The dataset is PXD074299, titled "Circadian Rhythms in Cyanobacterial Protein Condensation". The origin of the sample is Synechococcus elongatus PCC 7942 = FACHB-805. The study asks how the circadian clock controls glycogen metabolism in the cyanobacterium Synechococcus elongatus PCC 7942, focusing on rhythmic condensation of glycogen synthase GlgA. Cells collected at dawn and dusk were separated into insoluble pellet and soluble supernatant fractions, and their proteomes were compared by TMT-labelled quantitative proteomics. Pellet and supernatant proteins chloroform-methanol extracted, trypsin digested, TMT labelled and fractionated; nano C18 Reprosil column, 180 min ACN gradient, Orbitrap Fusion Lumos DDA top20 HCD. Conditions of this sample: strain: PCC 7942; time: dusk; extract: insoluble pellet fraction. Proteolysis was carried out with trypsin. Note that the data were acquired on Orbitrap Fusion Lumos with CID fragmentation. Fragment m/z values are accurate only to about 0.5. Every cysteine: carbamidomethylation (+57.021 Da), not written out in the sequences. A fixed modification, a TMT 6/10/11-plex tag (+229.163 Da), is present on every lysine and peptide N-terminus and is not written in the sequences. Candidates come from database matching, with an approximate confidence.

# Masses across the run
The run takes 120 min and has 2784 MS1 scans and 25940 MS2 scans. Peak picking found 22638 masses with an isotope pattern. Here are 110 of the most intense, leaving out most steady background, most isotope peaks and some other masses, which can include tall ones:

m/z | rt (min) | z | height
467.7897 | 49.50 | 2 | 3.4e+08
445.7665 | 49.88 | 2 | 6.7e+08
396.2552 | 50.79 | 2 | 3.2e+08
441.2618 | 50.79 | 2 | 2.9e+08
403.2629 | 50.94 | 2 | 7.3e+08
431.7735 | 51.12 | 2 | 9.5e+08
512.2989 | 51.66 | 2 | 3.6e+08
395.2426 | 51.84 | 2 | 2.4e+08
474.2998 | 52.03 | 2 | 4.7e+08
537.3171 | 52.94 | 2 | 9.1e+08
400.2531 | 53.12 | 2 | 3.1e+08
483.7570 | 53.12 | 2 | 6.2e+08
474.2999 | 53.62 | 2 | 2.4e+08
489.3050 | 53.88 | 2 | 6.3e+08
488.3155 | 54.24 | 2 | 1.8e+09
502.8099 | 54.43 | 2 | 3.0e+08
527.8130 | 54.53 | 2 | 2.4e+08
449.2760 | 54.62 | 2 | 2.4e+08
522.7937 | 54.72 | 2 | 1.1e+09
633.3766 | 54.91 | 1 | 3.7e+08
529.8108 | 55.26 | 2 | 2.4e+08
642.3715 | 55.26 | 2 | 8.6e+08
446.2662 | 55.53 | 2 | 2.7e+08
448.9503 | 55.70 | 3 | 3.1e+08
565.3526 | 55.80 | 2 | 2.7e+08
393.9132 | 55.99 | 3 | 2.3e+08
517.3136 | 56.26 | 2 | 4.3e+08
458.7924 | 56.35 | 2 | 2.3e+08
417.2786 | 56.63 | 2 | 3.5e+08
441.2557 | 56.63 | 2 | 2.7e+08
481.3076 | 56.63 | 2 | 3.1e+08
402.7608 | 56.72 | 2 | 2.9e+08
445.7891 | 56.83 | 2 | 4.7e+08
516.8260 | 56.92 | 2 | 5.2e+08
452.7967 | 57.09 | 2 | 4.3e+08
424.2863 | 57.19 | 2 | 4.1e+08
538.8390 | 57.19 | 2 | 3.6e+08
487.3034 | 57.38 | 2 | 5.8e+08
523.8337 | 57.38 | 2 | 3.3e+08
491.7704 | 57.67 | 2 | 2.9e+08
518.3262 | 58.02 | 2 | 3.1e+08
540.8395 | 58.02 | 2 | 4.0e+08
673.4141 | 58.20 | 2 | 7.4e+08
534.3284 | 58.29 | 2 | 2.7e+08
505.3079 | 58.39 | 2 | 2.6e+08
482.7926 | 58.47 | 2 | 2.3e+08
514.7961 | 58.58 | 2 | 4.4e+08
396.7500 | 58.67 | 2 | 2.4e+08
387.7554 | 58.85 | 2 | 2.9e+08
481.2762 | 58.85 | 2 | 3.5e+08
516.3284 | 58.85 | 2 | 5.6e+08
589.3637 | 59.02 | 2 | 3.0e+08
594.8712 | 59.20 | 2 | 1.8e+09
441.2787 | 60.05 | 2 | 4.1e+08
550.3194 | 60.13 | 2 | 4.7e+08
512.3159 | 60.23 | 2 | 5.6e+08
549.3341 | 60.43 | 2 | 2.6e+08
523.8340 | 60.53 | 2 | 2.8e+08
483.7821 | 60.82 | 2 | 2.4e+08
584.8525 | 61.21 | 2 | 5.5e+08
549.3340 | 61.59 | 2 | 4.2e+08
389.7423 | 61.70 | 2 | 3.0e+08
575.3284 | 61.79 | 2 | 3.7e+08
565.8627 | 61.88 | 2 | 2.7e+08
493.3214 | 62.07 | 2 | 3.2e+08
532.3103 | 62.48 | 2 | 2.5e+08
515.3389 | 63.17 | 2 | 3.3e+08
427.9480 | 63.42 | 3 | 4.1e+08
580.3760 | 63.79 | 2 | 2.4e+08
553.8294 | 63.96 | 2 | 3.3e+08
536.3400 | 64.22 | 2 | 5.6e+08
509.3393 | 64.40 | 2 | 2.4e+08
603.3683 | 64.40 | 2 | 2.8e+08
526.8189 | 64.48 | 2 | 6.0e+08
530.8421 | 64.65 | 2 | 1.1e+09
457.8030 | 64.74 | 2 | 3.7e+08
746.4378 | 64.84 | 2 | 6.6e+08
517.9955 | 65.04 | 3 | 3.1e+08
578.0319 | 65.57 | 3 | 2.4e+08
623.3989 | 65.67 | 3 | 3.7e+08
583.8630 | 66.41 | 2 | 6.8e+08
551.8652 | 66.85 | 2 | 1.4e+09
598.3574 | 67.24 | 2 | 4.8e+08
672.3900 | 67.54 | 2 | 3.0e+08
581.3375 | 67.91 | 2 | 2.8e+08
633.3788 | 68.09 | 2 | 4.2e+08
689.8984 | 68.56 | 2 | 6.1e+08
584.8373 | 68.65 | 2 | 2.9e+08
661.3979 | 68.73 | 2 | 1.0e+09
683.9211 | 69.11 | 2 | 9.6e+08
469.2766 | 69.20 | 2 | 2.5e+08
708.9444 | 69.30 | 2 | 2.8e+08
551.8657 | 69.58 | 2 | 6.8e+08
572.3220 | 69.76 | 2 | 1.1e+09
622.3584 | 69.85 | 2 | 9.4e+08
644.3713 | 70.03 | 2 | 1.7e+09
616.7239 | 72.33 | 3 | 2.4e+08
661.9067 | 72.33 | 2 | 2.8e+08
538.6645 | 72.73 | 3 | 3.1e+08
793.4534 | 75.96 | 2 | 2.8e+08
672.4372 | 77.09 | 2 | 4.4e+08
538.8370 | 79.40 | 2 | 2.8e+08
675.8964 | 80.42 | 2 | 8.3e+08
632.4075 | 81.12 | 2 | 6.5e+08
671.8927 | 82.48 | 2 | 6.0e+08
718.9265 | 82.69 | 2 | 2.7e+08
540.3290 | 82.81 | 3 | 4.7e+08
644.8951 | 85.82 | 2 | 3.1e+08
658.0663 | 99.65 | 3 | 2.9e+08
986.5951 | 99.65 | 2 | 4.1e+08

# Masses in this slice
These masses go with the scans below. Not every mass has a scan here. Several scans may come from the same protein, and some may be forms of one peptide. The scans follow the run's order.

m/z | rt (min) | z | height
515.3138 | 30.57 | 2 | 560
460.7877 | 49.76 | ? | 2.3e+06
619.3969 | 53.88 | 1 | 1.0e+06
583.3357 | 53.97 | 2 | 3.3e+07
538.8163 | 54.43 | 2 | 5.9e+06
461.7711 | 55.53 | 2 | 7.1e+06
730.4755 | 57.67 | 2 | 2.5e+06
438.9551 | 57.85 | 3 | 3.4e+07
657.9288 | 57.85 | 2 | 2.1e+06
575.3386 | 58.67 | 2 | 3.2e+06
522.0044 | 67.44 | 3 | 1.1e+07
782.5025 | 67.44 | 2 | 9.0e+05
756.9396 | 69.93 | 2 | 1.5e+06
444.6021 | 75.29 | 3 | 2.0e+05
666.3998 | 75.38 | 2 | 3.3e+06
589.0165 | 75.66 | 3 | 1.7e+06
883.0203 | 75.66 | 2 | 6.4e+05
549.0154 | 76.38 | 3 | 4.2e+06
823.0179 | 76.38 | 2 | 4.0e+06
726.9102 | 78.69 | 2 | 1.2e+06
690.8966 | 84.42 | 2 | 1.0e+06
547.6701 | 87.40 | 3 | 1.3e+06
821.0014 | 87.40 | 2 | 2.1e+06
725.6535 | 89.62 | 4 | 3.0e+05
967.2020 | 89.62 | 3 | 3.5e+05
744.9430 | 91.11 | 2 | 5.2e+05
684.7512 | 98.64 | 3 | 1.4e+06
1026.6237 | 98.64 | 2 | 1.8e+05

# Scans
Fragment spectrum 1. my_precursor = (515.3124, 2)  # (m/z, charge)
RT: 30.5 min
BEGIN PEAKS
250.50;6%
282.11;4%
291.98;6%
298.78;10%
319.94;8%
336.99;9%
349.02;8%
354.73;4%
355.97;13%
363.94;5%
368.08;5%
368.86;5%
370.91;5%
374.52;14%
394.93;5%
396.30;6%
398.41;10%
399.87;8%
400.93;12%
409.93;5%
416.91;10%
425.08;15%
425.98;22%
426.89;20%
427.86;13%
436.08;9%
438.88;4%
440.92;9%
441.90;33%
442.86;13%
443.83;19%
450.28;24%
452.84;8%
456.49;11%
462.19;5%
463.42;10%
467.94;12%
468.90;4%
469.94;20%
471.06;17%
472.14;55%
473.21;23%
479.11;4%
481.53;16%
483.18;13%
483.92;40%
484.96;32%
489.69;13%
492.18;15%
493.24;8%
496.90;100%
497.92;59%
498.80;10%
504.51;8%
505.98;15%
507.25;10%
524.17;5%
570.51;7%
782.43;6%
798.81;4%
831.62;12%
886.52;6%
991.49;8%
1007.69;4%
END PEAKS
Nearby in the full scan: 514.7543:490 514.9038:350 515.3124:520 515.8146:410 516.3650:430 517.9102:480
Candidate sequences: unidentified

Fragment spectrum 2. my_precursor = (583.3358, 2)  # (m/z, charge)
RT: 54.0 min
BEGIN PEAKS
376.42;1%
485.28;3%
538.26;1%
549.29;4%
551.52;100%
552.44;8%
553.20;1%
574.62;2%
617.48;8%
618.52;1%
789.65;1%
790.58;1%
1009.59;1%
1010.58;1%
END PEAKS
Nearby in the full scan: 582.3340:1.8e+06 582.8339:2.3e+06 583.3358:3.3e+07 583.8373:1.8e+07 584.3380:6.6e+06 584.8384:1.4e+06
Candidate sequences:
1) M(ox)GDAAVK [strong, 90%]
Protein: Biotin carboxylase (accC, Q54755)
Interpreted peaks: y(1) at 376.42, b(3) at 549.29, y(4) at 617.48, y(4) isotope at 618.52, b(6) at 790.58

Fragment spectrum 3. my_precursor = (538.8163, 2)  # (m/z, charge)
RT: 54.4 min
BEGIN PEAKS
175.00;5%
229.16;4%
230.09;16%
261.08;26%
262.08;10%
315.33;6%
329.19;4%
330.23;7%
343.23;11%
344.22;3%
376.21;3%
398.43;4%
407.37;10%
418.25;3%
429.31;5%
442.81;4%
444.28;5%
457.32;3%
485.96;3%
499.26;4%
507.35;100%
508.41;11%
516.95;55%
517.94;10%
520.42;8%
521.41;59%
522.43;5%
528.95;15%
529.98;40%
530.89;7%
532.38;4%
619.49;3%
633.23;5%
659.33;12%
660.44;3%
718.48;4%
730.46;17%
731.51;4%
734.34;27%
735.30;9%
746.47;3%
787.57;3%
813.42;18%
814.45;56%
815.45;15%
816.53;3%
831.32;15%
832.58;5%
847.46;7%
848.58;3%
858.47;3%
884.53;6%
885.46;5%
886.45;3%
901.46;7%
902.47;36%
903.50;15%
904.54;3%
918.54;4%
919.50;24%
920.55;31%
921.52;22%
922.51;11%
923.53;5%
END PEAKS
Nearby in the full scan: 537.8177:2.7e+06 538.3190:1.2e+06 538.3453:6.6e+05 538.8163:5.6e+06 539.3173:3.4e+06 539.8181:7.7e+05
Candidate sequences:
1) LTTNATAR [very strong, 99%]
Protein: Beta-lactamase class A catalytic domain-containing protein (Synpcc7942_0826, Q31Q11)
Interpreted peaks: y(1) at 175.00, y(2)-NH3 at 229.16, a(1) at 315.33, y(3)-H2O at 329.19, y(3)-NH3 at 330.23, b(1) at 343.23, y(4) at 418.25, b(2) at 444.28, precursor-H2O++ at 529.98, y(5) at 532.38, y(6) at 633.23, b(4) at 659.33, b(4) isotope at 660.44, b(5) at 730.46, b(5) isotope at 731.51, y(7) at 734.34, y(7) isotope at 735.30, b(6)-H2O at 813.42, b(6)-NH3 at 814.45, b(6)-NH3 isotope at 815.45, b(6) at 831.32, b(7)-H2O at 884.53, b(7) at 902.47, b(7) isotope at 903.50

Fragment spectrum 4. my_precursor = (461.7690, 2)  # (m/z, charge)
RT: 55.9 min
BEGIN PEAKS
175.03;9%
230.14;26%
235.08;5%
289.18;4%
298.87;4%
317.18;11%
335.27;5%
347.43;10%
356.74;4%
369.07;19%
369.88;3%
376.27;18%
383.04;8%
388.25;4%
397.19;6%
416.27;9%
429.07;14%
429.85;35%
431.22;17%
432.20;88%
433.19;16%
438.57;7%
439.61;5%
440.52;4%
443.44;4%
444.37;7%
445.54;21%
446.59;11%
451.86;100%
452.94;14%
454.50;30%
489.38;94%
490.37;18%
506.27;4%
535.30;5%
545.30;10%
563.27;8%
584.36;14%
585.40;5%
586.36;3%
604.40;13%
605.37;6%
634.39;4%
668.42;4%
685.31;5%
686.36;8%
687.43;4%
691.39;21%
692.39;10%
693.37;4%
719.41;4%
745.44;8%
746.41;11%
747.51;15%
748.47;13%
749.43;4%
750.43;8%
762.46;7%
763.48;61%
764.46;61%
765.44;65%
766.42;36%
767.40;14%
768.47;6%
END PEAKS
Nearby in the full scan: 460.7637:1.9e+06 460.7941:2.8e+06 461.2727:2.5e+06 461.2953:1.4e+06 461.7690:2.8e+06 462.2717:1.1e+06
Candidate sequences:
1) LFGGSGR [moderate, 65%]
2) something else [very weak, 35%]
Protein: Uncharacterized protein (syc0745_d, A0A0H3K139), if the peptide is right
Interpreted peaks: y(1) at 175.03, y(4) at 376.27, y(5)-NH3 at 416.27, b(2) at 490.37, y(6)-NH3 at 563.27, b(4) at 604.40, b(4) isotope at 605.37, b(5) at 691.39, b(5) isotope at 692.39

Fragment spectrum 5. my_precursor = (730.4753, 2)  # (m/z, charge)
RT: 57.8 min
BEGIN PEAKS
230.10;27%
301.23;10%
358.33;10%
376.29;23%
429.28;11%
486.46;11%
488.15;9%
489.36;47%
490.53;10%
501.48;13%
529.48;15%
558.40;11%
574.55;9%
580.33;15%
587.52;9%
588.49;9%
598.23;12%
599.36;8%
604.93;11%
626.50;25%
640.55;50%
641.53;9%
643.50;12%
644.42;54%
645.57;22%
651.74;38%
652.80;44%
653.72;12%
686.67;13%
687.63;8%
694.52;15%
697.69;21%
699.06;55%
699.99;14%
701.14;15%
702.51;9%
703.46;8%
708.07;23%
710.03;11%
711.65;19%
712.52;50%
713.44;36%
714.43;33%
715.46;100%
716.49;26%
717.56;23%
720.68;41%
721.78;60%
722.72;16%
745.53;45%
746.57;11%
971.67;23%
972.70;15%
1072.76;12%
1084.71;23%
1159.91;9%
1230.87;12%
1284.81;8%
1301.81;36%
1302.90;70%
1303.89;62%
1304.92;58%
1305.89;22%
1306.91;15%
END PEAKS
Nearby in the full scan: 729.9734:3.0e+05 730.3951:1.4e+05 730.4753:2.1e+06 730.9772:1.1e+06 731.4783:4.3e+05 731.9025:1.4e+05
Candidate sequences:
1) ASKPEIK [strong, 95%]
Protein: Large ribosomal subunit protein uL23 (rplW, Q31L09)
Interpreted peaks: b(1) at 301.23, y(4)++ or y(1)-H2O at 358.33, y(1) at 376.29, b(5)++ at 486.46, y(2) at 489.36, y(2) isotope at 490.53, y(6)++ at 580.33, y(4) at 715.46, y(4) isotope at 716.49, precursor-H2O++ at 721.78, b(3) at 745.53, b(3) isotope at 746.57, b(5) at 971.67, b(5) isotope at 972.70, y(5) at 1072.76, b(6) at 1084.71, y(6) at 1159.91

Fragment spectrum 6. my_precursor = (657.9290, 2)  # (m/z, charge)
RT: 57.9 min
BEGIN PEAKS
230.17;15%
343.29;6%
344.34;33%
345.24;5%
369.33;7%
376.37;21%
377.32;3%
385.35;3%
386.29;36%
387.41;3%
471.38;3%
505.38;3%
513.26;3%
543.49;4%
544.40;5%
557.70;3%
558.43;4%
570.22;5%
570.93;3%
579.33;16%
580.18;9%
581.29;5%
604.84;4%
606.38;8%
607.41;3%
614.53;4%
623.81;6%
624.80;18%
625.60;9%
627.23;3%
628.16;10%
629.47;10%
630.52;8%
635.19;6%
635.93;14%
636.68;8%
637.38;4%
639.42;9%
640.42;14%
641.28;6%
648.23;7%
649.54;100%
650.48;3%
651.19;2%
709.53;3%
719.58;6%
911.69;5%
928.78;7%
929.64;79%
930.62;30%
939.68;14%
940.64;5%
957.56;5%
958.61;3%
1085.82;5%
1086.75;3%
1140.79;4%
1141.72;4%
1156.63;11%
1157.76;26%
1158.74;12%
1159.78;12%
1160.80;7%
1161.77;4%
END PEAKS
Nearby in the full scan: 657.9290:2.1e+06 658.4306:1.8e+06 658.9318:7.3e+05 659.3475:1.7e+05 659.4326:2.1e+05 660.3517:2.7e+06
Candidate sequences:
1) RPIITEK [very strong, 98%]
Protein: Large ribosomal subunit protein uL23 (rplW, Q31L09)
Interpreted peaks: y(1) at 376.37, y(1) isotope at 377.32, b(1) at 386.29, b(1) isotope at 387.41, y(2) at 505.38, b(3)-NH3 at 579.33, y(3) at 606.38, y(3) isotope at 607.41, b(4) at 709.53, y(4) at 719.58, y(6) at 929.64, y(6) isotope at 930.62, b(6) at 939.68, b(6) isotope at 940.64

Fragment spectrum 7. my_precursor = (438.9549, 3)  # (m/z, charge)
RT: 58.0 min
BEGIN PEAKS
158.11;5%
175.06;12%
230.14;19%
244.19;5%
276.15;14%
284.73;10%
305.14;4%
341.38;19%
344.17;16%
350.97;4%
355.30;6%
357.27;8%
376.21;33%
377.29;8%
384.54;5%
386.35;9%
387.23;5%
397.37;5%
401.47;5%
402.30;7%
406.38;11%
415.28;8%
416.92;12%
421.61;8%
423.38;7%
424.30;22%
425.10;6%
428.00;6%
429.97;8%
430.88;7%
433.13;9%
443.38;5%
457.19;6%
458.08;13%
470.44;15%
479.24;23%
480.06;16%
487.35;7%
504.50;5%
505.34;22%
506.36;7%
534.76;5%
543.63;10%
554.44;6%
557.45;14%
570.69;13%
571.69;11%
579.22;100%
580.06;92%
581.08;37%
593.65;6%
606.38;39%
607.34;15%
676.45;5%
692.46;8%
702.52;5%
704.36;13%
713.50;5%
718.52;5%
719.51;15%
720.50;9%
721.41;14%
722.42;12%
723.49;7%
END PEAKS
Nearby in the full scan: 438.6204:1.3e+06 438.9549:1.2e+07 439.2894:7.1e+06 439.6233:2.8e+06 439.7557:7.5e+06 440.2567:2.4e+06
Same neutral mass as scan 6, at another charge and at about the same time. Shared peaks include that scan's b(1), y(1), y(2), y(3) and y(4).
Candidate sequences:
1) RPIITEK [very strong, 99%]
Protein: Large ribosomal subunit protein uL23 (rplW, Q31L09)
Interpreted peaks: b(4)++ at 355.30, y(1) at 376.21, y(1) isotope at 377.29, b(1) at 386.35, y(5)++ at 416.92, precursor-H2O+++ at 433.13, b(6)++ at 470.44, y(2)-H2O at 487.35, y(2) at 505.34, y(2) isotope at 506.36, y(3) at 606.38, y(3) isotope at 607.34, y(4) at 719.51, y(4) isotope at 720.50

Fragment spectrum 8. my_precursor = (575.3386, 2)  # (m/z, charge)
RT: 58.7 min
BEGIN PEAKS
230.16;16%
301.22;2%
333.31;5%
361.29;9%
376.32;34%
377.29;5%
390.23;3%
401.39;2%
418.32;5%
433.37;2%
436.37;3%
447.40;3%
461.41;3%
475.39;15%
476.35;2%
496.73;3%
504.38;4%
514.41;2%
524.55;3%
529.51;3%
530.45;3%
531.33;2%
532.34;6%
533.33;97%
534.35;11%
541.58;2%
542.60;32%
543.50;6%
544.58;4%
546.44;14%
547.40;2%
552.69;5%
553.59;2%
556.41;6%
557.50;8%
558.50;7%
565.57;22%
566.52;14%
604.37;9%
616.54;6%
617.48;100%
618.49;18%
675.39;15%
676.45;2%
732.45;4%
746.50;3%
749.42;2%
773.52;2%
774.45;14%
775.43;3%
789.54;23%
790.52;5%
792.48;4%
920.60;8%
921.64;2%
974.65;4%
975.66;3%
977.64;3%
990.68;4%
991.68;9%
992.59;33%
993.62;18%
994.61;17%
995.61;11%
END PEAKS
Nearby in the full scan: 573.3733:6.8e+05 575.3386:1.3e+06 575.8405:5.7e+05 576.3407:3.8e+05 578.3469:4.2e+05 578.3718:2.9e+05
Compared with scan 2, this peptide measures about 15.99 Da lighter. Recurring here: that scan's y(1) and y(4). Moved by the same mass: that scan's b(3) to 533.33, b(6) to 774.45.
Candidate sequences:
1) MGDAAVK [very strong, 99%]
Protein: Biotin carboxylase (accC, Q54755)
Interpreted peaks: a(1) at 333.31, b(1) at 361.29, y(1) at 376.32, y(1) isotope at 377.29, a(2) at 390.23, b(2) at 418.32, y(2) at 475.39, y(2) isotope at 476.35, b(3) at 533.33, b(3) isotope at 534.35, y(3) at 546.44, y(3) isotope at 547.40, b(4) at 604.37, y(4) at 617.48, y(4) isotope at 618.49, b(5) at 675.39, b(5) isotope at 676.45, y(5) at 732.45, a(6) at 746.50, b(6) at 774.45, b(6) isotope at 775.43, y(6) at 789.54, y(6) isotope at 790.52

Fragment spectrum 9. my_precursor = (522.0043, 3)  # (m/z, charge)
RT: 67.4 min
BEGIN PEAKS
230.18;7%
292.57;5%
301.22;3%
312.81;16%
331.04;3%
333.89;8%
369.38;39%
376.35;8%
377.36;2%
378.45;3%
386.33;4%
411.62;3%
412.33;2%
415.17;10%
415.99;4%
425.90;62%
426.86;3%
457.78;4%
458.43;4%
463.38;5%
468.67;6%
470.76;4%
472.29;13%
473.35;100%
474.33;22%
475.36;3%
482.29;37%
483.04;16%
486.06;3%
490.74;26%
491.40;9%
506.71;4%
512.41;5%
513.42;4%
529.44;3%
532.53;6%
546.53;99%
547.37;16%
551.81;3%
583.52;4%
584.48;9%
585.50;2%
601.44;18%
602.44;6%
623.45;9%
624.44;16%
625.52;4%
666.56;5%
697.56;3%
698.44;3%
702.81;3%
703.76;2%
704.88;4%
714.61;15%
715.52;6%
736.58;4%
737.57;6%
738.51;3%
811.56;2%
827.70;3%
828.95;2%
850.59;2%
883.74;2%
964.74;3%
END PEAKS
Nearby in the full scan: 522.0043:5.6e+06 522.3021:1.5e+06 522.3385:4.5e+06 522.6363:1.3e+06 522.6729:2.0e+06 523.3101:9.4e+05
Candidate sequences:
1) ISGHILLQPK [very strong, 99%]
Protein: Photosystem II extrinsic protein V (psbV, Q31LM9)
Interpreted peaks: b(4)++ at 312.81, b(5)++ at 369.38, y(1) at 376.35, y(1) isotope at 377.36, b(2)-H2O at 412.33, b(6)++ at 425.90, y(2) at 473.35, y(2) isotope at 474.33, b(7)++ at 482.29, b(8)++ at 546.53, y(3)-NH3 at 584.48, y(3)-NH3 isotope at 585.50, y(3) at 601.44, b(4) at 624.44, b(4) isotope at 625.52, y(4)-NH3 at 697.56, y(4) at 714.61, y(4) isotope at 715.52, b(5) at 737.57, b(5) isotope at 738.51, y(5) at 827.70, b(6) at 850.59

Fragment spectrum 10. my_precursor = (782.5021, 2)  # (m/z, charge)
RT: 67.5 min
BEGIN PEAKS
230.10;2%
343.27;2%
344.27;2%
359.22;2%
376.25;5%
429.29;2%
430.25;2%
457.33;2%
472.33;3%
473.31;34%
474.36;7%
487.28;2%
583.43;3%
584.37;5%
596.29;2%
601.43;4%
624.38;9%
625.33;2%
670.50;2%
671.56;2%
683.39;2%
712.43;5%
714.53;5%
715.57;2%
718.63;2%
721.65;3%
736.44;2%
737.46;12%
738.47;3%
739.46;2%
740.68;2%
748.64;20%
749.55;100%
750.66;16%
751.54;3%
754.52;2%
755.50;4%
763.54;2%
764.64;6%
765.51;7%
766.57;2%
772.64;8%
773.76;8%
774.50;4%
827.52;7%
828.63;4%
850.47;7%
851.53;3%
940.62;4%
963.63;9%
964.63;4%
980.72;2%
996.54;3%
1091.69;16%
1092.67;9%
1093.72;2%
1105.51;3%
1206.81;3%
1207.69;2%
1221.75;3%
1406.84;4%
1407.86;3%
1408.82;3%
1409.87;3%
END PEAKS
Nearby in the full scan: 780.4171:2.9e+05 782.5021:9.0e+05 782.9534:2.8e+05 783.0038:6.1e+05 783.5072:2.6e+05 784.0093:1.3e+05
The same neutral mass as scan 9, in a different charge state and at about the same time. The peaks in common include scan 9's b(4), b(5), b(6), y(1), y(2), y(3), y(4) and y(5).
Candidate sequences:
1) ISGHILLQPK [very strong, 99%]
Protein: Photosystem II extrinsic protein V (psbV, Q31LM9)
Interpreted peaks: b(1) at 343.27, y(1)-NH3 at 359.22, y(1) at 376.25, b(2) at 430.25, y(2) at 473.31, y(2) isotope at 474.36, b(3) at 487.28, y(3)-H2O at 583.43, y(3)-NH3 at 584.37, a(4) at 596.29, y(3) at 601.43, b(4) at 624.38, b(4) isotope at 625.33, y(4) at 714.53, y(4) isotope at 715.57, b(5) at 737.46, b(5) isotope at 738.47, y(5) at 827.52, y(5) isotope at 828.63, b(6) at 850.47, b(6) isotope at 851.53, y(6) at 940.62, b(7) at 963.63, b(7) isotope at 964.63, b(8) at 1091.69, b(8) isotope at 1092.67, y(9) at 1221.75

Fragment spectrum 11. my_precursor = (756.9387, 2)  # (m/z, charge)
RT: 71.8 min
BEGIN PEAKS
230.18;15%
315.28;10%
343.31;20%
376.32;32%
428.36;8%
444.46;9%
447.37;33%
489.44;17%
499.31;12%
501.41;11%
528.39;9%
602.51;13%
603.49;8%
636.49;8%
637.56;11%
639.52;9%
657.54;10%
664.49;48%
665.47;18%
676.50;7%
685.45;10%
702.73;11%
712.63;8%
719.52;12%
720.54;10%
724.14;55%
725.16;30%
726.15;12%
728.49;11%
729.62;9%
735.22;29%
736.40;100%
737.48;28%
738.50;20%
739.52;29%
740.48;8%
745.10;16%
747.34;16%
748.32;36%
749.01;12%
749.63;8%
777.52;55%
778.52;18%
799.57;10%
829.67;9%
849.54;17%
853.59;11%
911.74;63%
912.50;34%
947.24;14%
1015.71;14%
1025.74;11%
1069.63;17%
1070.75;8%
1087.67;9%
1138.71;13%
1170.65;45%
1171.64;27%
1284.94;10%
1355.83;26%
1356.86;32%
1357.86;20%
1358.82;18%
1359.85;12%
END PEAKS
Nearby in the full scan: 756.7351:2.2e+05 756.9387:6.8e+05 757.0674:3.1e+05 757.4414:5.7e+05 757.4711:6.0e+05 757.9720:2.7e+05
Candidate sequences:
1) ITGYLPPGGPGVR [very strong, 99%]
Protein: Biotin carboxylase (accC, Q54755)
Interpreted peaks: a(1) at 315.28, b(1) at 343.31, y(4) at 428.36, b(2) at 444.46, b(3) at 501.41, a(4) at 636.49, y(7) at 639.52, b(4) at 664.49, b(4) isotope at 665.47, y(8) at 736.40, y(8) isotope at 737.48, precursor-H2O++ at 748.32, b(5) at 777.52, b(5) isotope at 778.52, y(9) at 849.54, y(11) at 1069.63, y(11) isotope at 1070.75, y(12) at 1170.65, y(12) isotope at 1171.64

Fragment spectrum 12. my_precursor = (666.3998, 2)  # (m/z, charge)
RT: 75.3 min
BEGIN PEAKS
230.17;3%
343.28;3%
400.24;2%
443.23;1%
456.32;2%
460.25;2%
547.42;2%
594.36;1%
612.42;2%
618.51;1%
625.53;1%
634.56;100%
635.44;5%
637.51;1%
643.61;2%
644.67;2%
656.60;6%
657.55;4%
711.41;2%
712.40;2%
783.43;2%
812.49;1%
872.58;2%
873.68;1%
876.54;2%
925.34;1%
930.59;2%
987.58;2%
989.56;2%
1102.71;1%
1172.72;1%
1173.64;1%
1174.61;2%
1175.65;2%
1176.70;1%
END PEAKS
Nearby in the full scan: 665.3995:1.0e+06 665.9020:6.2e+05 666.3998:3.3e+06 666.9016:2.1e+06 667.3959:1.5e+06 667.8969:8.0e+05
Candidate sequences:
1) LLGVM(ox)IPSTR [strong, 90%]
Protein: Adenosylcobinamide kinase (Synpcc7942_0990, Q31PJ9)
Interpreted peaks: b(1) at 343.28, b(2) at 456.32, y(4) at 460.25, b(6) at 872.58, b(6) isotope at 873.68, y(9) at 989.56

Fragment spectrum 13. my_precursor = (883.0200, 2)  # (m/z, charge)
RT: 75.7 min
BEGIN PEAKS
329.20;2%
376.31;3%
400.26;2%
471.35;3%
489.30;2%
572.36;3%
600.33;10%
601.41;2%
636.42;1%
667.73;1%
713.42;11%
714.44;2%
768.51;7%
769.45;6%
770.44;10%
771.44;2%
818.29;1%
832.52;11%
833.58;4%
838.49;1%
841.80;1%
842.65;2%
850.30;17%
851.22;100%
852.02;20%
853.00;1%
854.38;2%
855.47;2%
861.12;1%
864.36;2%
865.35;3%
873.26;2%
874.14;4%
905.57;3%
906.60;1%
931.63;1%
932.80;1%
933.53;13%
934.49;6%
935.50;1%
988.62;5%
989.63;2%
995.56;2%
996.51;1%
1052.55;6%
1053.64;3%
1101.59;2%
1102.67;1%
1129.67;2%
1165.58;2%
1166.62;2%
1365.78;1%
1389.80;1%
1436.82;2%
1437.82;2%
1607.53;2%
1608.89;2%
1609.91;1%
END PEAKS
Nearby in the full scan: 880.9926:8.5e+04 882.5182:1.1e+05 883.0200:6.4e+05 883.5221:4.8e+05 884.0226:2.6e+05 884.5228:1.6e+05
Candidate sequences:
1) VAAEIGYPVM(ox)IK [very strong, 99%]
Protein: Biotin carboxylase (accC, Q54755)
Interpreted peaks: b(1) at 329.20, y(1) at 376.31, y(2) at 489.30, a(4) at 572.36, b(4) at 600.33, b(4) isotope at 601.41, y(3) at 636.42, b(5) at 713.42, b(5) isotope at 714.44, b(6) at 770.44, b(6) isotope at 771.44, y(5) at 832.52, y(5) isotope at 833.58, precursor-H2O++ at 874.14, a(7) at 905.57, b(7) at 933.53, b(7) isotope at 934.49, y(6) at 995.56, y(6) isotope at 996.51, y(7) at 1052.55, y(7) isotope at 1053.64, a(9) at 1101.59, b(9) at 1129.67, y(8) at 1165.58, y(8) isotope at 1166.62

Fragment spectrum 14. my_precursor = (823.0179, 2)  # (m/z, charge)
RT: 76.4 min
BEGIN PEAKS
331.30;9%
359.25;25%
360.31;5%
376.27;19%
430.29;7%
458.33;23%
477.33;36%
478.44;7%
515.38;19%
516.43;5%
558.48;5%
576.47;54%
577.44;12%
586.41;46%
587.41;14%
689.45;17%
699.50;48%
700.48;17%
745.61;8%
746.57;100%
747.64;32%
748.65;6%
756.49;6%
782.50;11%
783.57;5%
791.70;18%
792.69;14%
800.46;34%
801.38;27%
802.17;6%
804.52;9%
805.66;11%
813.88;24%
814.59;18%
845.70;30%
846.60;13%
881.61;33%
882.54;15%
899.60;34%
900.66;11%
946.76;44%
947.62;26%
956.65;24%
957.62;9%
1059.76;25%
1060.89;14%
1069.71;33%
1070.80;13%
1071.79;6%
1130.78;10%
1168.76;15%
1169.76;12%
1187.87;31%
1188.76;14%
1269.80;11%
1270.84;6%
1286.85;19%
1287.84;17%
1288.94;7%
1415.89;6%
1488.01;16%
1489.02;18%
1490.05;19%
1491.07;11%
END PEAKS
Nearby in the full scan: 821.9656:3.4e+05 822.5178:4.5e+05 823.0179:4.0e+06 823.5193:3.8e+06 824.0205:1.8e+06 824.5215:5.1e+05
Candidate sequences:
1) EVGALTVGIVTK [very strong, 99%]
Protein: Cell division protein FtsZ (ftsZ, O85785)
Interpreted peaks: a(1) at 331.30, b(1) at 359.25, b(1) isotope at 360.31, y(1) at 376.27, a(2) at 430.29, b(2) at 458.33, y(2) at 477.33, y(2) isotope at 478.44, b(3) at 515.38, b(3) isotope at 516.43, y(3) at 576.47, y(3) isotope at 577.44, b(4) at 586.41, b(4) isotope at 587.41, y(4) at 689.45, b(5) at 699.50, b(5) isotope at 700.48, y(5) at 746.57, y(5) isotope at 747.64, b(6)-H2O at 782.50, b(6)-H2O isotope at 783.57, b(6) at 800.46, y(6) at 845.70, y(6) isotope at 846.60, b(7)-H2O at 881.61, b(7)-H2O isotope at 882.54, b(7) at 899.60, b(7) isotope at 900.66, y(7) at 946.76, y(7) isotope at 947.62, b(8) at 956.65, b(8) isotope at 957.62, y(8) at 1059.76, y(8) isotope at 1060.89, b(9) at 1069.71, b(9) isotope at 1070.80, y(9) at 1130.78, b(10) at 1168.76, y(10) at 1187.87, y(10) isotope at 1188.76, b(11) at 1269.80, b(11) isotope at 1270.84, y(11) at 1286.85, y(11) isotope at 1287.84

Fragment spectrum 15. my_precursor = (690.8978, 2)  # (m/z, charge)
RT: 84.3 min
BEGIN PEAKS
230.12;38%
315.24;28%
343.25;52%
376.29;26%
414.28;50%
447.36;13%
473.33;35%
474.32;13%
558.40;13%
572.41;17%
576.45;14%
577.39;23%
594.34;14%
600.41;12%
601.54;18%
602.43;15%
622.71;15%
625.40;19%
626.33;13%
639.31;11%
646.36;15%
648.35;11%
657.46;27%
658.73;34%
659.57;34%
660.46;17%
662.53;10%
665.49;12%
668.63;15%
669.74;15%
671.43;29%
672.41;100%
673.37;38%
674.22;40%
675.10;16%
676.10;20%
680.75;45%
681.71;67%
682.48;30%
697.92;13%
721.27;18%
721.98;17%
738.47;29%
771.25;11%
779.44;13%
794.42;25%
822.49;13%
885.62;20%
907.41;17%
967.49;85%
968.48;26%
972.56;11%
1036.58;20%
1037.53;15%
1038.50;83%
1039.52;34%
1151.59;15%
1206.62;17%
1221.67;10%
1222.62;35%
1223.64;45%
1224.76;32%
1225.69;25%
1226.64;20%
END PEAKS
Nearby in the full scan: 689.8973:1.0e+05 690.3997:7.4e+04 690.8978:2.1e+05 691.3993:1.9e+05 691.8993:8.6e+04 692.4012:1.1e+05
Candidate sequences:
1) IAPNLFSSFR [very strong, 99%]
Protein: Diacylglycerol kinase (Synpcc7942_0401, Q31R86)
Interpreted peaks: a(1) at 315.24, b(1) at 343.25, b(2) at 414.28, b(4) at 625.40, precursor-H2O++ at 681.71, b(5) at 738.47, b(6) at 885.62, y(8) at 967.49, y(8) isotope at 968.48, b(7) at 972.56, y(9) at 1038.50, y(9) isotope at 1039.52, b(9) at 1206.62

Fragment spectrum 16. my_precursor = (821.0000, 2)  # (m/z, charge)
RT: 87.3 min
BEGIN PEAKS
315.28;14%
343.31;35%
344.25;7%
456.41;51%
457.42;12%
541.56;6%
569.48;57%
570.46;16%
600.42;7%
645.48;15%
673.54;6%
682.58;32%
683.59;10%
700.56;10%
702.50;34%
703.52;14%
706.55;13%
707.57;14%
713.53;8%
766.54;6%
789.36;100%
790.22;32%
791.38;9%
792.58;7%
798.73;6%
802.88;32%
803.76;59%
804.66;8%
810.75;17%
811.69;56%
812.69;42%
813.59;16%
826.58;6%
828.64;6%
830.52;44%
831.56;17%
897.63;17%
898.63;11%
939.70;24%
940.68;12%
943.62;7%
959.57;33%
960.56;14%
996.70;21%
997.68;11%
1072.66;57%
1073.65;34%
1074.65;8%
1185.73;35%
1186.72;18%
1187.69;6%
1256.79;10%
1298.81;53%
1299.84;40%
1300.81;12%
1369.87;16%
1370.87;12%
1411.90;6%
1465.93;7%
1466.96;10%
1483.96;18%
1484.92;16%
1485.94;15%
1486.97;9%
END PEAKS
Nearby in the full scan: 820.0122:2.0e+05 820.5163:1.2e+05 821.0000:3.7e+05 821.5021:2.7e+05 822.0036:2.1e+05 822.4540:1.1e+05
Candidate sequences:
1) ILILEQGPYLPR [very strong, 99%]
Protein: Dehydrogenase subunit-like protein (Synpcc7942_1572, Q31MW7)
Interpreted peaks: a(1) at 315.28, b(1) at 343.31, b(2) at 456.41, b(2) isotope at 457.42, a(3) at 541.56, b(3) at 569.48, b(3) isotope at 570.46, y(5) at 645.48, b(4) at 682.58, b(4) isotope at 683.59, y(6) at 702.50, y(6) isotope at 703.52, b(5) at 811.69, y(7) at 830.52, y(7) isotope at 831.56, b(6) at 939.70, b(6) isotope at 940.68, y(8) at 959.57, y(8) isotope at 960.56, b(7) at 996.70, b(7) isotope at 997.68, y(9) at 1072.66, y(9) isotope at 1073.65, y(10) at 1185.73, y(10) isotope at 1186.72, b(9) at 1256.79, y(11) at 1298.81, y(11) isotope at 1299.84, b(10) at 1369.87, b(10) isotope at 1370.87, b(11) at 1466.96

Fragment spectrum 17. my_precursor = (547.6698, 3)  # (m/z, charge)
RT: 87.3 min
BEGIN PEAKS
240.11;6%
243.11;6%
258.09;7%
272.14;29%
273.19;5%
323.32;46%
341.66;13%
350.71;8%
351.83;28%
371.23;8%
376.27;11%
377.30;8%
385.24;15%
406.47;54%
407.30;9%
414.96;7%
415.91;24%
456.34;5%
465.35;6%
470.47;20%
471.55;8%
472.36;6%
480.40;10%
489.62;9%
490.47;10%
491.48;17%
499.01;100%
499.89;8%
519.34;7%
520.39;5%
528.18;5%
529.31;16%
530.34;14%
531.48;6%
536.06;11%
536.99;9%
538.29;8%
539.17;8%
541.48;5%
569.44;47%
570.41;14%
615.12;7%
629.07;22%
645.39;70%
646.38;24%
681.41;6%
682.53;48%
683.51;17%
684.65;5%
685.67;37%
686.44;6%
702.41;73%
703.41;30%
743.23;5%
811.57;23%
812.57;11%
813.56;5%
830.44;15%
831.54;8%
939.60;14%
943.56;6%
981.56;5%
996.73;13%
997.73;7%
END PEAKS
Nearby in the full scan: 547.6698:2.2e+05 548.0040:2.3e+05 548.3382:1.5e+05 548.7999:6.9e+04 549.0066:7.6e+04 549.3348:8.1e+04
Same neutral mass as scan 16, in a different charge state and at about the same time. Recurring here: that scan's b(3), b(4), b(5), b(6), b(7), y(5), y(6) and y(7).
Candidate sequences:
1) ILILEQGPYLPR [very strong, 99%]
Protein: Dehydrogenase subunit-like protein (Synpcc7942_1572, Q31MW7)
Interpreted peaks: y(2) at 272.14, y(5)++ at 323.32, y(6)++ at 351.83, y(3) at 385.24, b(5)++ at 406.47, y(7)++ at 415.91, b(2) at 456.34, b(6)++ at 470.47, y(8)++ at 480.40, b(7)++ at 499.01, a(3) at 541.48, b(3) at 569.44, b(3) isotope at 570.41, b(9)++ at 629.07, y(5) at 645.39, y(5) isotope at 646.38, b(4) at 682.53, b(4) isotope at 683.51, b(10)++ at 685.67, y(6) at 702.41, y(6) isotope at 703.41, b(5) at 811.57, b(5) isotope at 812.57, y(7) at 830.44, y(7) isotope at 831.54, b(6) at 939.60, b(7) at 996.73, b(7) isotope at 997.73

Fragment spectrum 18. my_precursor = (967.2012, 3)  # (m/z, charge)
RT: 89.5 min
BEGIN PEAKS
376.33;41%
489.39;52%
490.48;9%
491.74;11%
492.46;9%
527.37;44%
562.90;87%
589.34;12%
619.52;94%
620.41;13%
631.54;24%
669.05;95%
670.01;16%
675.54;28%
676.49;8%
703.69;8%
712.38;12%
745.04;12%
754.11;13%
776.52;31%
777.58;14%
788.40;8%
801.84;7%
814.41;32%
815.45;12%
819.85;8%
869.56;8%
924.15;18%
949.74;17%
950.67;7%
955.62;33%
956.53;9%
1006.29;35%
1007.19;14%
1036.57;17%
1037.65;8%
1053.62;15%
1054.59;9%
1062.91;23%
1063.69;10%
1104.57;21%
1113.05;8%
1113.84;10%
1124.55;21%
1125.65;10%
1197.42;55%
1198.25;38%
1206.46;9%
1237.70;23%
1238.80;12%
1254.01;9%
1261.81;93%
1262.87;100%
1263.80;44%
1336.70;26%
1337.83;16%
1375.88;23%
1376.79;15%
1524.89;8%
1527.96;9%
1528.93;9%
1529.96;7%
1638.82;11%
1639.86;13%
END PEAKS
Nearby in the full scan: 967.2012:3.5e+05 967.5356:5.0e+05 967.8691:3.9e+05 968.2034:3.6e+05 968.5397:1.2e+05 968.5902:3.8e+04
Candidate sequences:
1) AQCPQPAAAIVSTNPQFITWLK [very strong, 99%]
Protein: DUF2488 family protein (Synpcc7942_0988, Q31PK1)
Interpreted peaks: y(1) at 376.33, y(2) at 489.39, y(2) isotope at 490.48, b(7)++ at 491.74, b(8)++ at 527.37, b(9)++ at 562.90, b(3) at 589.34, b(10)++ at 619.52, y(8)++ at 631.54, b(11)++ at 669.05, y(3) at 675.54, y(3) isotope at 676.49, b(12)-H2O++ at 703.69, b(12)++ at 712.38, b(13)-H2O++ at 754.11, y(4) at 776.52, y(4) isotope at 777.58, b(5) at 814.41, b(5) isotope at 815.45, b(14)++ at 819.85, y(14)++ at 924.15, b(17)++ at 1006.29, y(6) or b(8)-NH3 at 1036.57, b(8) or b(18)-H2O++ at 1053.62, b(18)++ at 1062.91, b(19)++ at 1113.05, b(9) at 1124.55, b(9) isotope at 1125.65, b(20)-H2O++ at 1197.42, b(20)++ at 1206.46, b(10) at 1237.70, b(10) isotope at 1238.80, y(8) at 1261.81, b(21)++ at 1262.87, b(11) at 1336.70, b(11) isotope at 1337.83, y(9) at 1375.88, y(9) isotope at 1376.79, b(13) at 1524.89, b(14) at 1638.82, b(14) isotope at 1639.86

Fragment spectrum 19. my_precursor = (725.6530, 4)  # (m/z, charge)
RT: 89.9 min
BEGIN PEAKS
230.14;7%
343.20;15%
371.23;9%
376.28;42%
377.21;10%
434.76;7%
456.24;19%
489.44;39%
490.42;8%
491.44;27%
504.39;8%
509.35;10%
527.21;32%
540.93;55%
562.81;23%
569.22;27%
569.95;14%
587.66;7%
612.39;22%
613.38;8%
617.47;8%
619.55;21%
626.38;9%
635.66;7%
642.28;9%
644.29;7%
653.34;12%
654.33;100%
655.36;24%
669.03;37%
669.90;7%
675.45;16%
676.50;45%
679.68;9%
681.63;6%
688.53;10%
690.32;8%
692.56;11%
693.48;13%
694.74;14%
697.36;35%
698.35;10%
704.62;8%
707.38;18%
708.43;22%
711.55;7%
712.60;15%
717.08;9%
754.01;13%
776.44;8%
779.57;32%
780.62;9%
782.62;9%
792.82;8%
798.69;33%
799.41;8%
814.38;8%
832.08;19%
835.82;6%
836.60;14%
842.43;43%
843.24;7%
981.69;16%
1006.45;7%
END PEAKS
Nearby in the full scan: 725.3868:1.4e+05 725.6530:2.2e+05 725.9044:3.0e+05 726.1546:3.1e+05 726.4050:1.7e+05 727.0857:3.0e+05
The same neutral mass as scan 18, in a different charge state and at about the same time. Shared peaks include that scan's b(5), b(11)++, b(12)++, y(1), y(2), y(3) and y(4).
Candidate sequences:
1) AQCPQPAAAIVSTNPQFITWLK [strong, 90%]
Protein: DUF2488 family protein (Synpcc7942_0988, Q31PK1)
Interpreted peaks: y(1) at 376.28, y(1) isotope at 377.21, y(2) at 489.44, y(2) isotope at 490.42, b(11)++ at 669.03, y(3) at 675.45, y(9)++ at 688.53, b(12)++ at 712.60, b(13)-H2O++ at 754.01, y(4) at 776.44, y(11)++ at 782.62, b(5) at 814.38, y(12)++ at 832.08

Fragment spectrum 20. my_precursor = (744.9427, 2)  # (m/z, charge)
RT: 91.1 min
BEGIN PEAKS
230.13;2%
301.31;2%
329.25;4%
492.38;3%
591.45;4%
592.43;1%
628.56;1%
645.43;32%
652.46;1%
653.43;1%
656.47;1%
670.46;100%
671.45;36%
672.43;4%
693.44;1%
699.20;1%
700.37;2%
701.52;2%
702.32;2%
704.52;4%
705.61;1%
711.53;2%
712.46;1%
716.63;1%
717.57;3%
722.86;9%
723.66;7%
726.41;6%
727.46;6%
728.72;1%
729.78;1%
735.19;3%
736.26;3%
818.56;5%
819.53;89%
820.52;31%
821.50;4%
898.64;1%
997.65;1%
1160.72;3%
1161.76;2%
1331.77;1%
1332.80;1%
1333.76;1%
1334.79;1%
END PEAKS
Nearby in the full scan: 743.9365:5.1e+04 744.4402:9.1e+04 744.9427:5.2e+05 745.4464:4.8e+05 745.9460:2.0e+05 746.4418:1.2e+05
Candidate sequences:
1) VYVIDPWVLR [very strong, 99%]
Protein: Phage tail sheath protein (Synpcc7942_0747, Q31Q90)
Interpreted peaks: a(1) at 301.31, b(1) at 329.25, b(2) at 492.38, b(3) at 591.45, b(3) isotope at 592.43, y(5) at 670.46, y(5) isotope at 671.45, b(4) at 704.52, b(4) isotope at 705.61, b(5) at 819.53, b(5) isotope at 820.52, y(9) at 1160.72, y(9) isotope at 1161.76

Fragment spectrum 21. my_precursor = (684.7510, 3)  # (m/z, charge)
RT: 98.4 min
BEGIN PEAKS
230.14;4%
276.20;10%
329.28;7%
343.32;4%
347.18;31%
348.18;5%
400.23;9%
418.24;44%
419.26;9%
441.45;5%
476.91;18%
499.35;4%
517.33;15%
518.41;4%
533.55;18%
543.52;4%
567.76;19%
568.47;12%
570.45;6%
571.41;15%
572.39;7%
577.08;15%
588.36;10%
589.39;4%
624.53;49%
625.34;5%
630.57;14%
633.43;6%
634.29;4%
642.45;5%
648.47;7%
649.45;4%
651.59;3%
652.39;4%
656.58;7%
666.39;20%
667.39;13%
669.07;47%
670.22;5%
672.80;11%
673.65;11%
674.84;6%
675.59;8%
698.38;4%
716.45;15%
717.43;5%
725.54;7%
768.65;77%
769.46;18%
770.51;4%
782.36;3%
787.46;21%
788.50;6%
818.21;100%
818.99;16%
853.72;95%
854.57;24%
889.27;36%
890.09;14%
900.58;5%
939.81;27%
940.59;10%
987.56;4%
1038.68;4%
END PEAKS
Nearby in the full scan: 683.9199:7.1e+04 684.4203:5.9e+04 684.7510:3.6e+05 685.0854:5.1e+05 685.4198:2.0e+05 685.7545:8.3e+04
Candidate sequences:
1) AVTAPIVALSLAQAVAATR [very strong, 99%]
Protein: Ribosomal RNA small subunit methyltransferase E (Synpcc7942_0806, Q31Q31)
Interpreted peaks: y(2) at 276.20, y(3)-H2O at 329.28, y(3) at 347.18, b(2) or y(4)-H2O at 400.23, y(4) at 418.24, y(4) isotope at 419.26, b(8)++ at 476.91, y(5)-H2O at 499.35, y(5) at 517.33, y(5) isotope at 518.41, b(9)++ at 533.55, y(6)-NH3 at 571.41, b(10)++ at 577.08, y(6) at 588.36, y(6) isotope at 589.39, b(11)-H2O++ at 624.53, b(11)++ at 633.43, b(12)++ at 669.07, y(7)-H2O at 698.38, y(7) at 716.45, y(7) isotope at 717.43, b(14)++ at 768.65, b(6) at 782.36, y(8) at 787.46, y(8) isotope at 788.50, b(15)++ at 818.21, b(16)++ at 853.72, b(17)++ at 889.27, y(9) at 900.58, b(18)++ at 939.81, y(10) at 987.56

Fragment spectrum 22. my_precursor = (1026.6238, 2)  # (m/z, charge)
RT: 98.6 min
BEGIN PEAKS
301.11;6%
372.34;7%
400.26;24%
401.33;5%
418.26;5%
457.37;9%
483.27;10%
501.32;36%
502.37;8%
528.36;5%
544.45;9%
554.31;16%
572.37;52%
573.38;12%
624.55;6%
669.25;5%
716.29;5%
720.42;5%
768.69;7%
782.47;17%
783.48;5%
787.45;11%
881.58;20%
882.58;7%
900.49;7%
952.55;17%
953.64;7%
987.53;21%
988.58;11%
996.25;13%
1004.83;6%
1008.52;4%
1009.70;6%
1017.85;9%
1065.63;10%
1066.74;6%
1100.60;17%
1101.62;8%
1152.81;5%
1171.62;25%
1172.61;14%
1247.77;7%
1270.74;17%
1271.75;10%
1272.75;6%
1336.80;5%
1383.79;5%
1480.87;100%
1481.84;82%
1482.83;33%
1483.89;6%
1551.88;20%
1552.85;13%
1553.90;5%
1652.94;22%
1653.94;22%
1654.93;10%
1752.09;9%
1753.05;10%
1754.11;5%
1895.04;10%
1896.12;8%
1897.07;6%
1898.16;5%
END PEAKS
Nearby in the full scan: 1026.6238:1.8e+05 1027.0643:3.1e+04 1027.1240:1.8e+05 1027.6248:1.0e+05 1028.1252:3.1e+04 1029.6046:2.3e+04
The same neutral mass as scan 21, in a different charge state and at about the same time. The peaks in common include scan 21's b(6), y(4), y(7), y(8), y(9) and y(10).
Candidate sequences:
1) AVTAPIVALSLAQAVAATR [very strong, 99%]
Protein: Ribosomal RNA small subunit methyltransferase E (Synpcc7942_0806, Q31Q31)
Interpreted peaks: b(1) at 301.11, a(2) at 372.34, b(2) at 400.26, b(2) isotope at 401.33, y(4) at 418.26, b(3)-H2O at 483.27, b(3) at 501.32, b(3) isotope at 502.37, a(4) at 544.45, b(4)-H2O at 554.31, b(4) at 572.37, b(4) isotope at 573.38, b(5) at 669.25, y(7) at 716.29, b(6) at 782.47, b(6) isotope at 783.48, y(8) at 787.45, b(7) at 881.58, y(9) at 900.49, b(8) at 952.55, b(8) isotope at 953.64, y(10) at 987.53, y(10) isotope at 988.58, precursor-H2O++ at 1017.85, b(9) at 1065.63, b(9) isotope at 1066.74, y(11) at 1100.60, y(11) isotope at 1101.62, b(10) at 1152.81, y(12) at 1171.62, y(12) isotope at 1172.61, b(11)-H2O at 1247.77, y(13) at 1270.74, y(13) isotope at 1271.75, b(12) at 1336.80, y(14) at 1383.79, y(15) at 1480.87, y(15) isotope at 1481.84, y(16) at 1551.88, y(16) isotope at 1552.85, y(17) at 1652.94, y(17) isotope at 1653.94, y(18) at 1752.09, y(18) isotope at 1753.05

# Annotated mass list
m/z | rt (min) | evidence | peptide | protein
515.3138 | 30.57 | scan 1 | unknown | -
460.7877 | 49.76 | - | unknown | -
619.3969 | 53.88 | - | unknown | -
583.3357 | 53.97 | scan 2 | M(ox)GDAAVK | accC
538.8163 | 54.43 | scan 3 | LTTNATAR | Beta-lactamase class A catalytic domain-containing protein (Q31Q11)
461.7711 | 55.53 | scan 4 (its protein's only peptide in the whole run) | LFGGSGR (uncertain) | Uncharacterized protein (A0A0H3K139), if the peptide is right (rests on one peptide)
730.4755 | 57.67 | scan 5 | ASKPEIK | rplW
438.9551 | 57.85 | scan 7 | RPIITEK | rplW
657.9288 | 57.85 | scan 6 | RPIITEK | rplW
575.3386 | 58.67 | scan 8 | MGDAAVK | accC
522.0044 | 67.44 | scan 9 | ISGHILLQPK | psbV
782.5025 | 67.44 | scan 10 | ISGHILLQPK | psbV
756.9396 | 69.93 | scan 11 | ITGYLPPGGPGVR | accC
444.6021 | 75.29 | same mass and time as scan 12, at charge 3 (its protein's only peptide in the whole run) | LLGVM(ox)IPSTR | Adenosylcobinamide kinase (Q31PJ9) (rests on one peptide)
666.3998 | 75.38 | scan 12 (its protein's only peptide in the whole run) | LLGVM(ox)IPSTR | Adenosylcobinamide kinase (Q31PJ9) (rests on one peptide)
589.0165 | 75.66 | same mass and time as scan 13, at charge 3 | VAAEIGYPVM(ox)IK | accC
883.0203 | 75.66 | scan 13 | VAAEIGYPVM(ox)IK | accC
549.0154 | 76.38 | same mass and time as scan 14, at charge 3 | EVGALTVGIVTK | ftsZ
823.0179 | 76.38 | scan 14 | EVGALTVGIVTK | ftsZ
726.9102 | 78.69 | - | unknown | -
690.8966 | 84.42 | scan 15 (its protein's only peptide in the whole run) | IAPNLFSSFR | Diacylglycerol kinase (Q31R86) (rests on one peptide)
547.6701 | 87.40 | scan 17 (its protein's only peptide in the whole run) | ILILEQGPYLPR | Dehydrogenase subunit-like protein (Q31MW7) (rests on one peptide)
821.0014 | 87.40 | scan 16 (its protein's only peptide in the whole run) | ILILEQGPYLPR | Dehydrogenase subunit-like protein (Q31MW7) (rests on one peptide)
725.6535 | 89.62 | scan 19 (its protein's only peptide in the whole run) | AQCPQPAAAIVSTNPQFITWLK | DUF2488 family protein (Q31PK1) (rests on one peptide)
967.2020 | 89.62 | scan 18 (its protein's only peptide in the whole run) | AQCPQPAAAIVSTNPQFITWLK | DUF2488 family protein (Q31PK1) (rests on one peptide)
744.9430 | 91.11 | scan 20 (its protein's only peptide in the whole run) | VYVIDPWVLR | Phage tail sheath protein (Q31Q90) (rests on one peptide)
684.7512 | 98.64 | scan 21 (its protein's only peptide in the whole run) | AVTAPIVALSLAQAVAATR | Ribosomal RNA small subunit methyltransferase E (Q31Q31) (rests on one peptide)
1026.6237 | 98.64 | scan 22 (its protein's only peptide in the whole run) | AVTAPIVALSLAQAVAATR | Ribosomal RNA small subunit methyltransferase E (Q31Q31) (rests on one peptide)

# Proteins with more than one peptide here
- Scans 2, 8, 11 and 13: 3 peptides of Biotin carboxylase (accC, Q54755). These scans cover residues 148-159, 256-262 and 356-368 of its 453 residues.
- Scans 5, 6 and 7: 2 peptides of Large ribosomal subunit protein uL23 (rplW, Q31L09). These scans cover residues 15-21 and 39-45 of its 100 residues.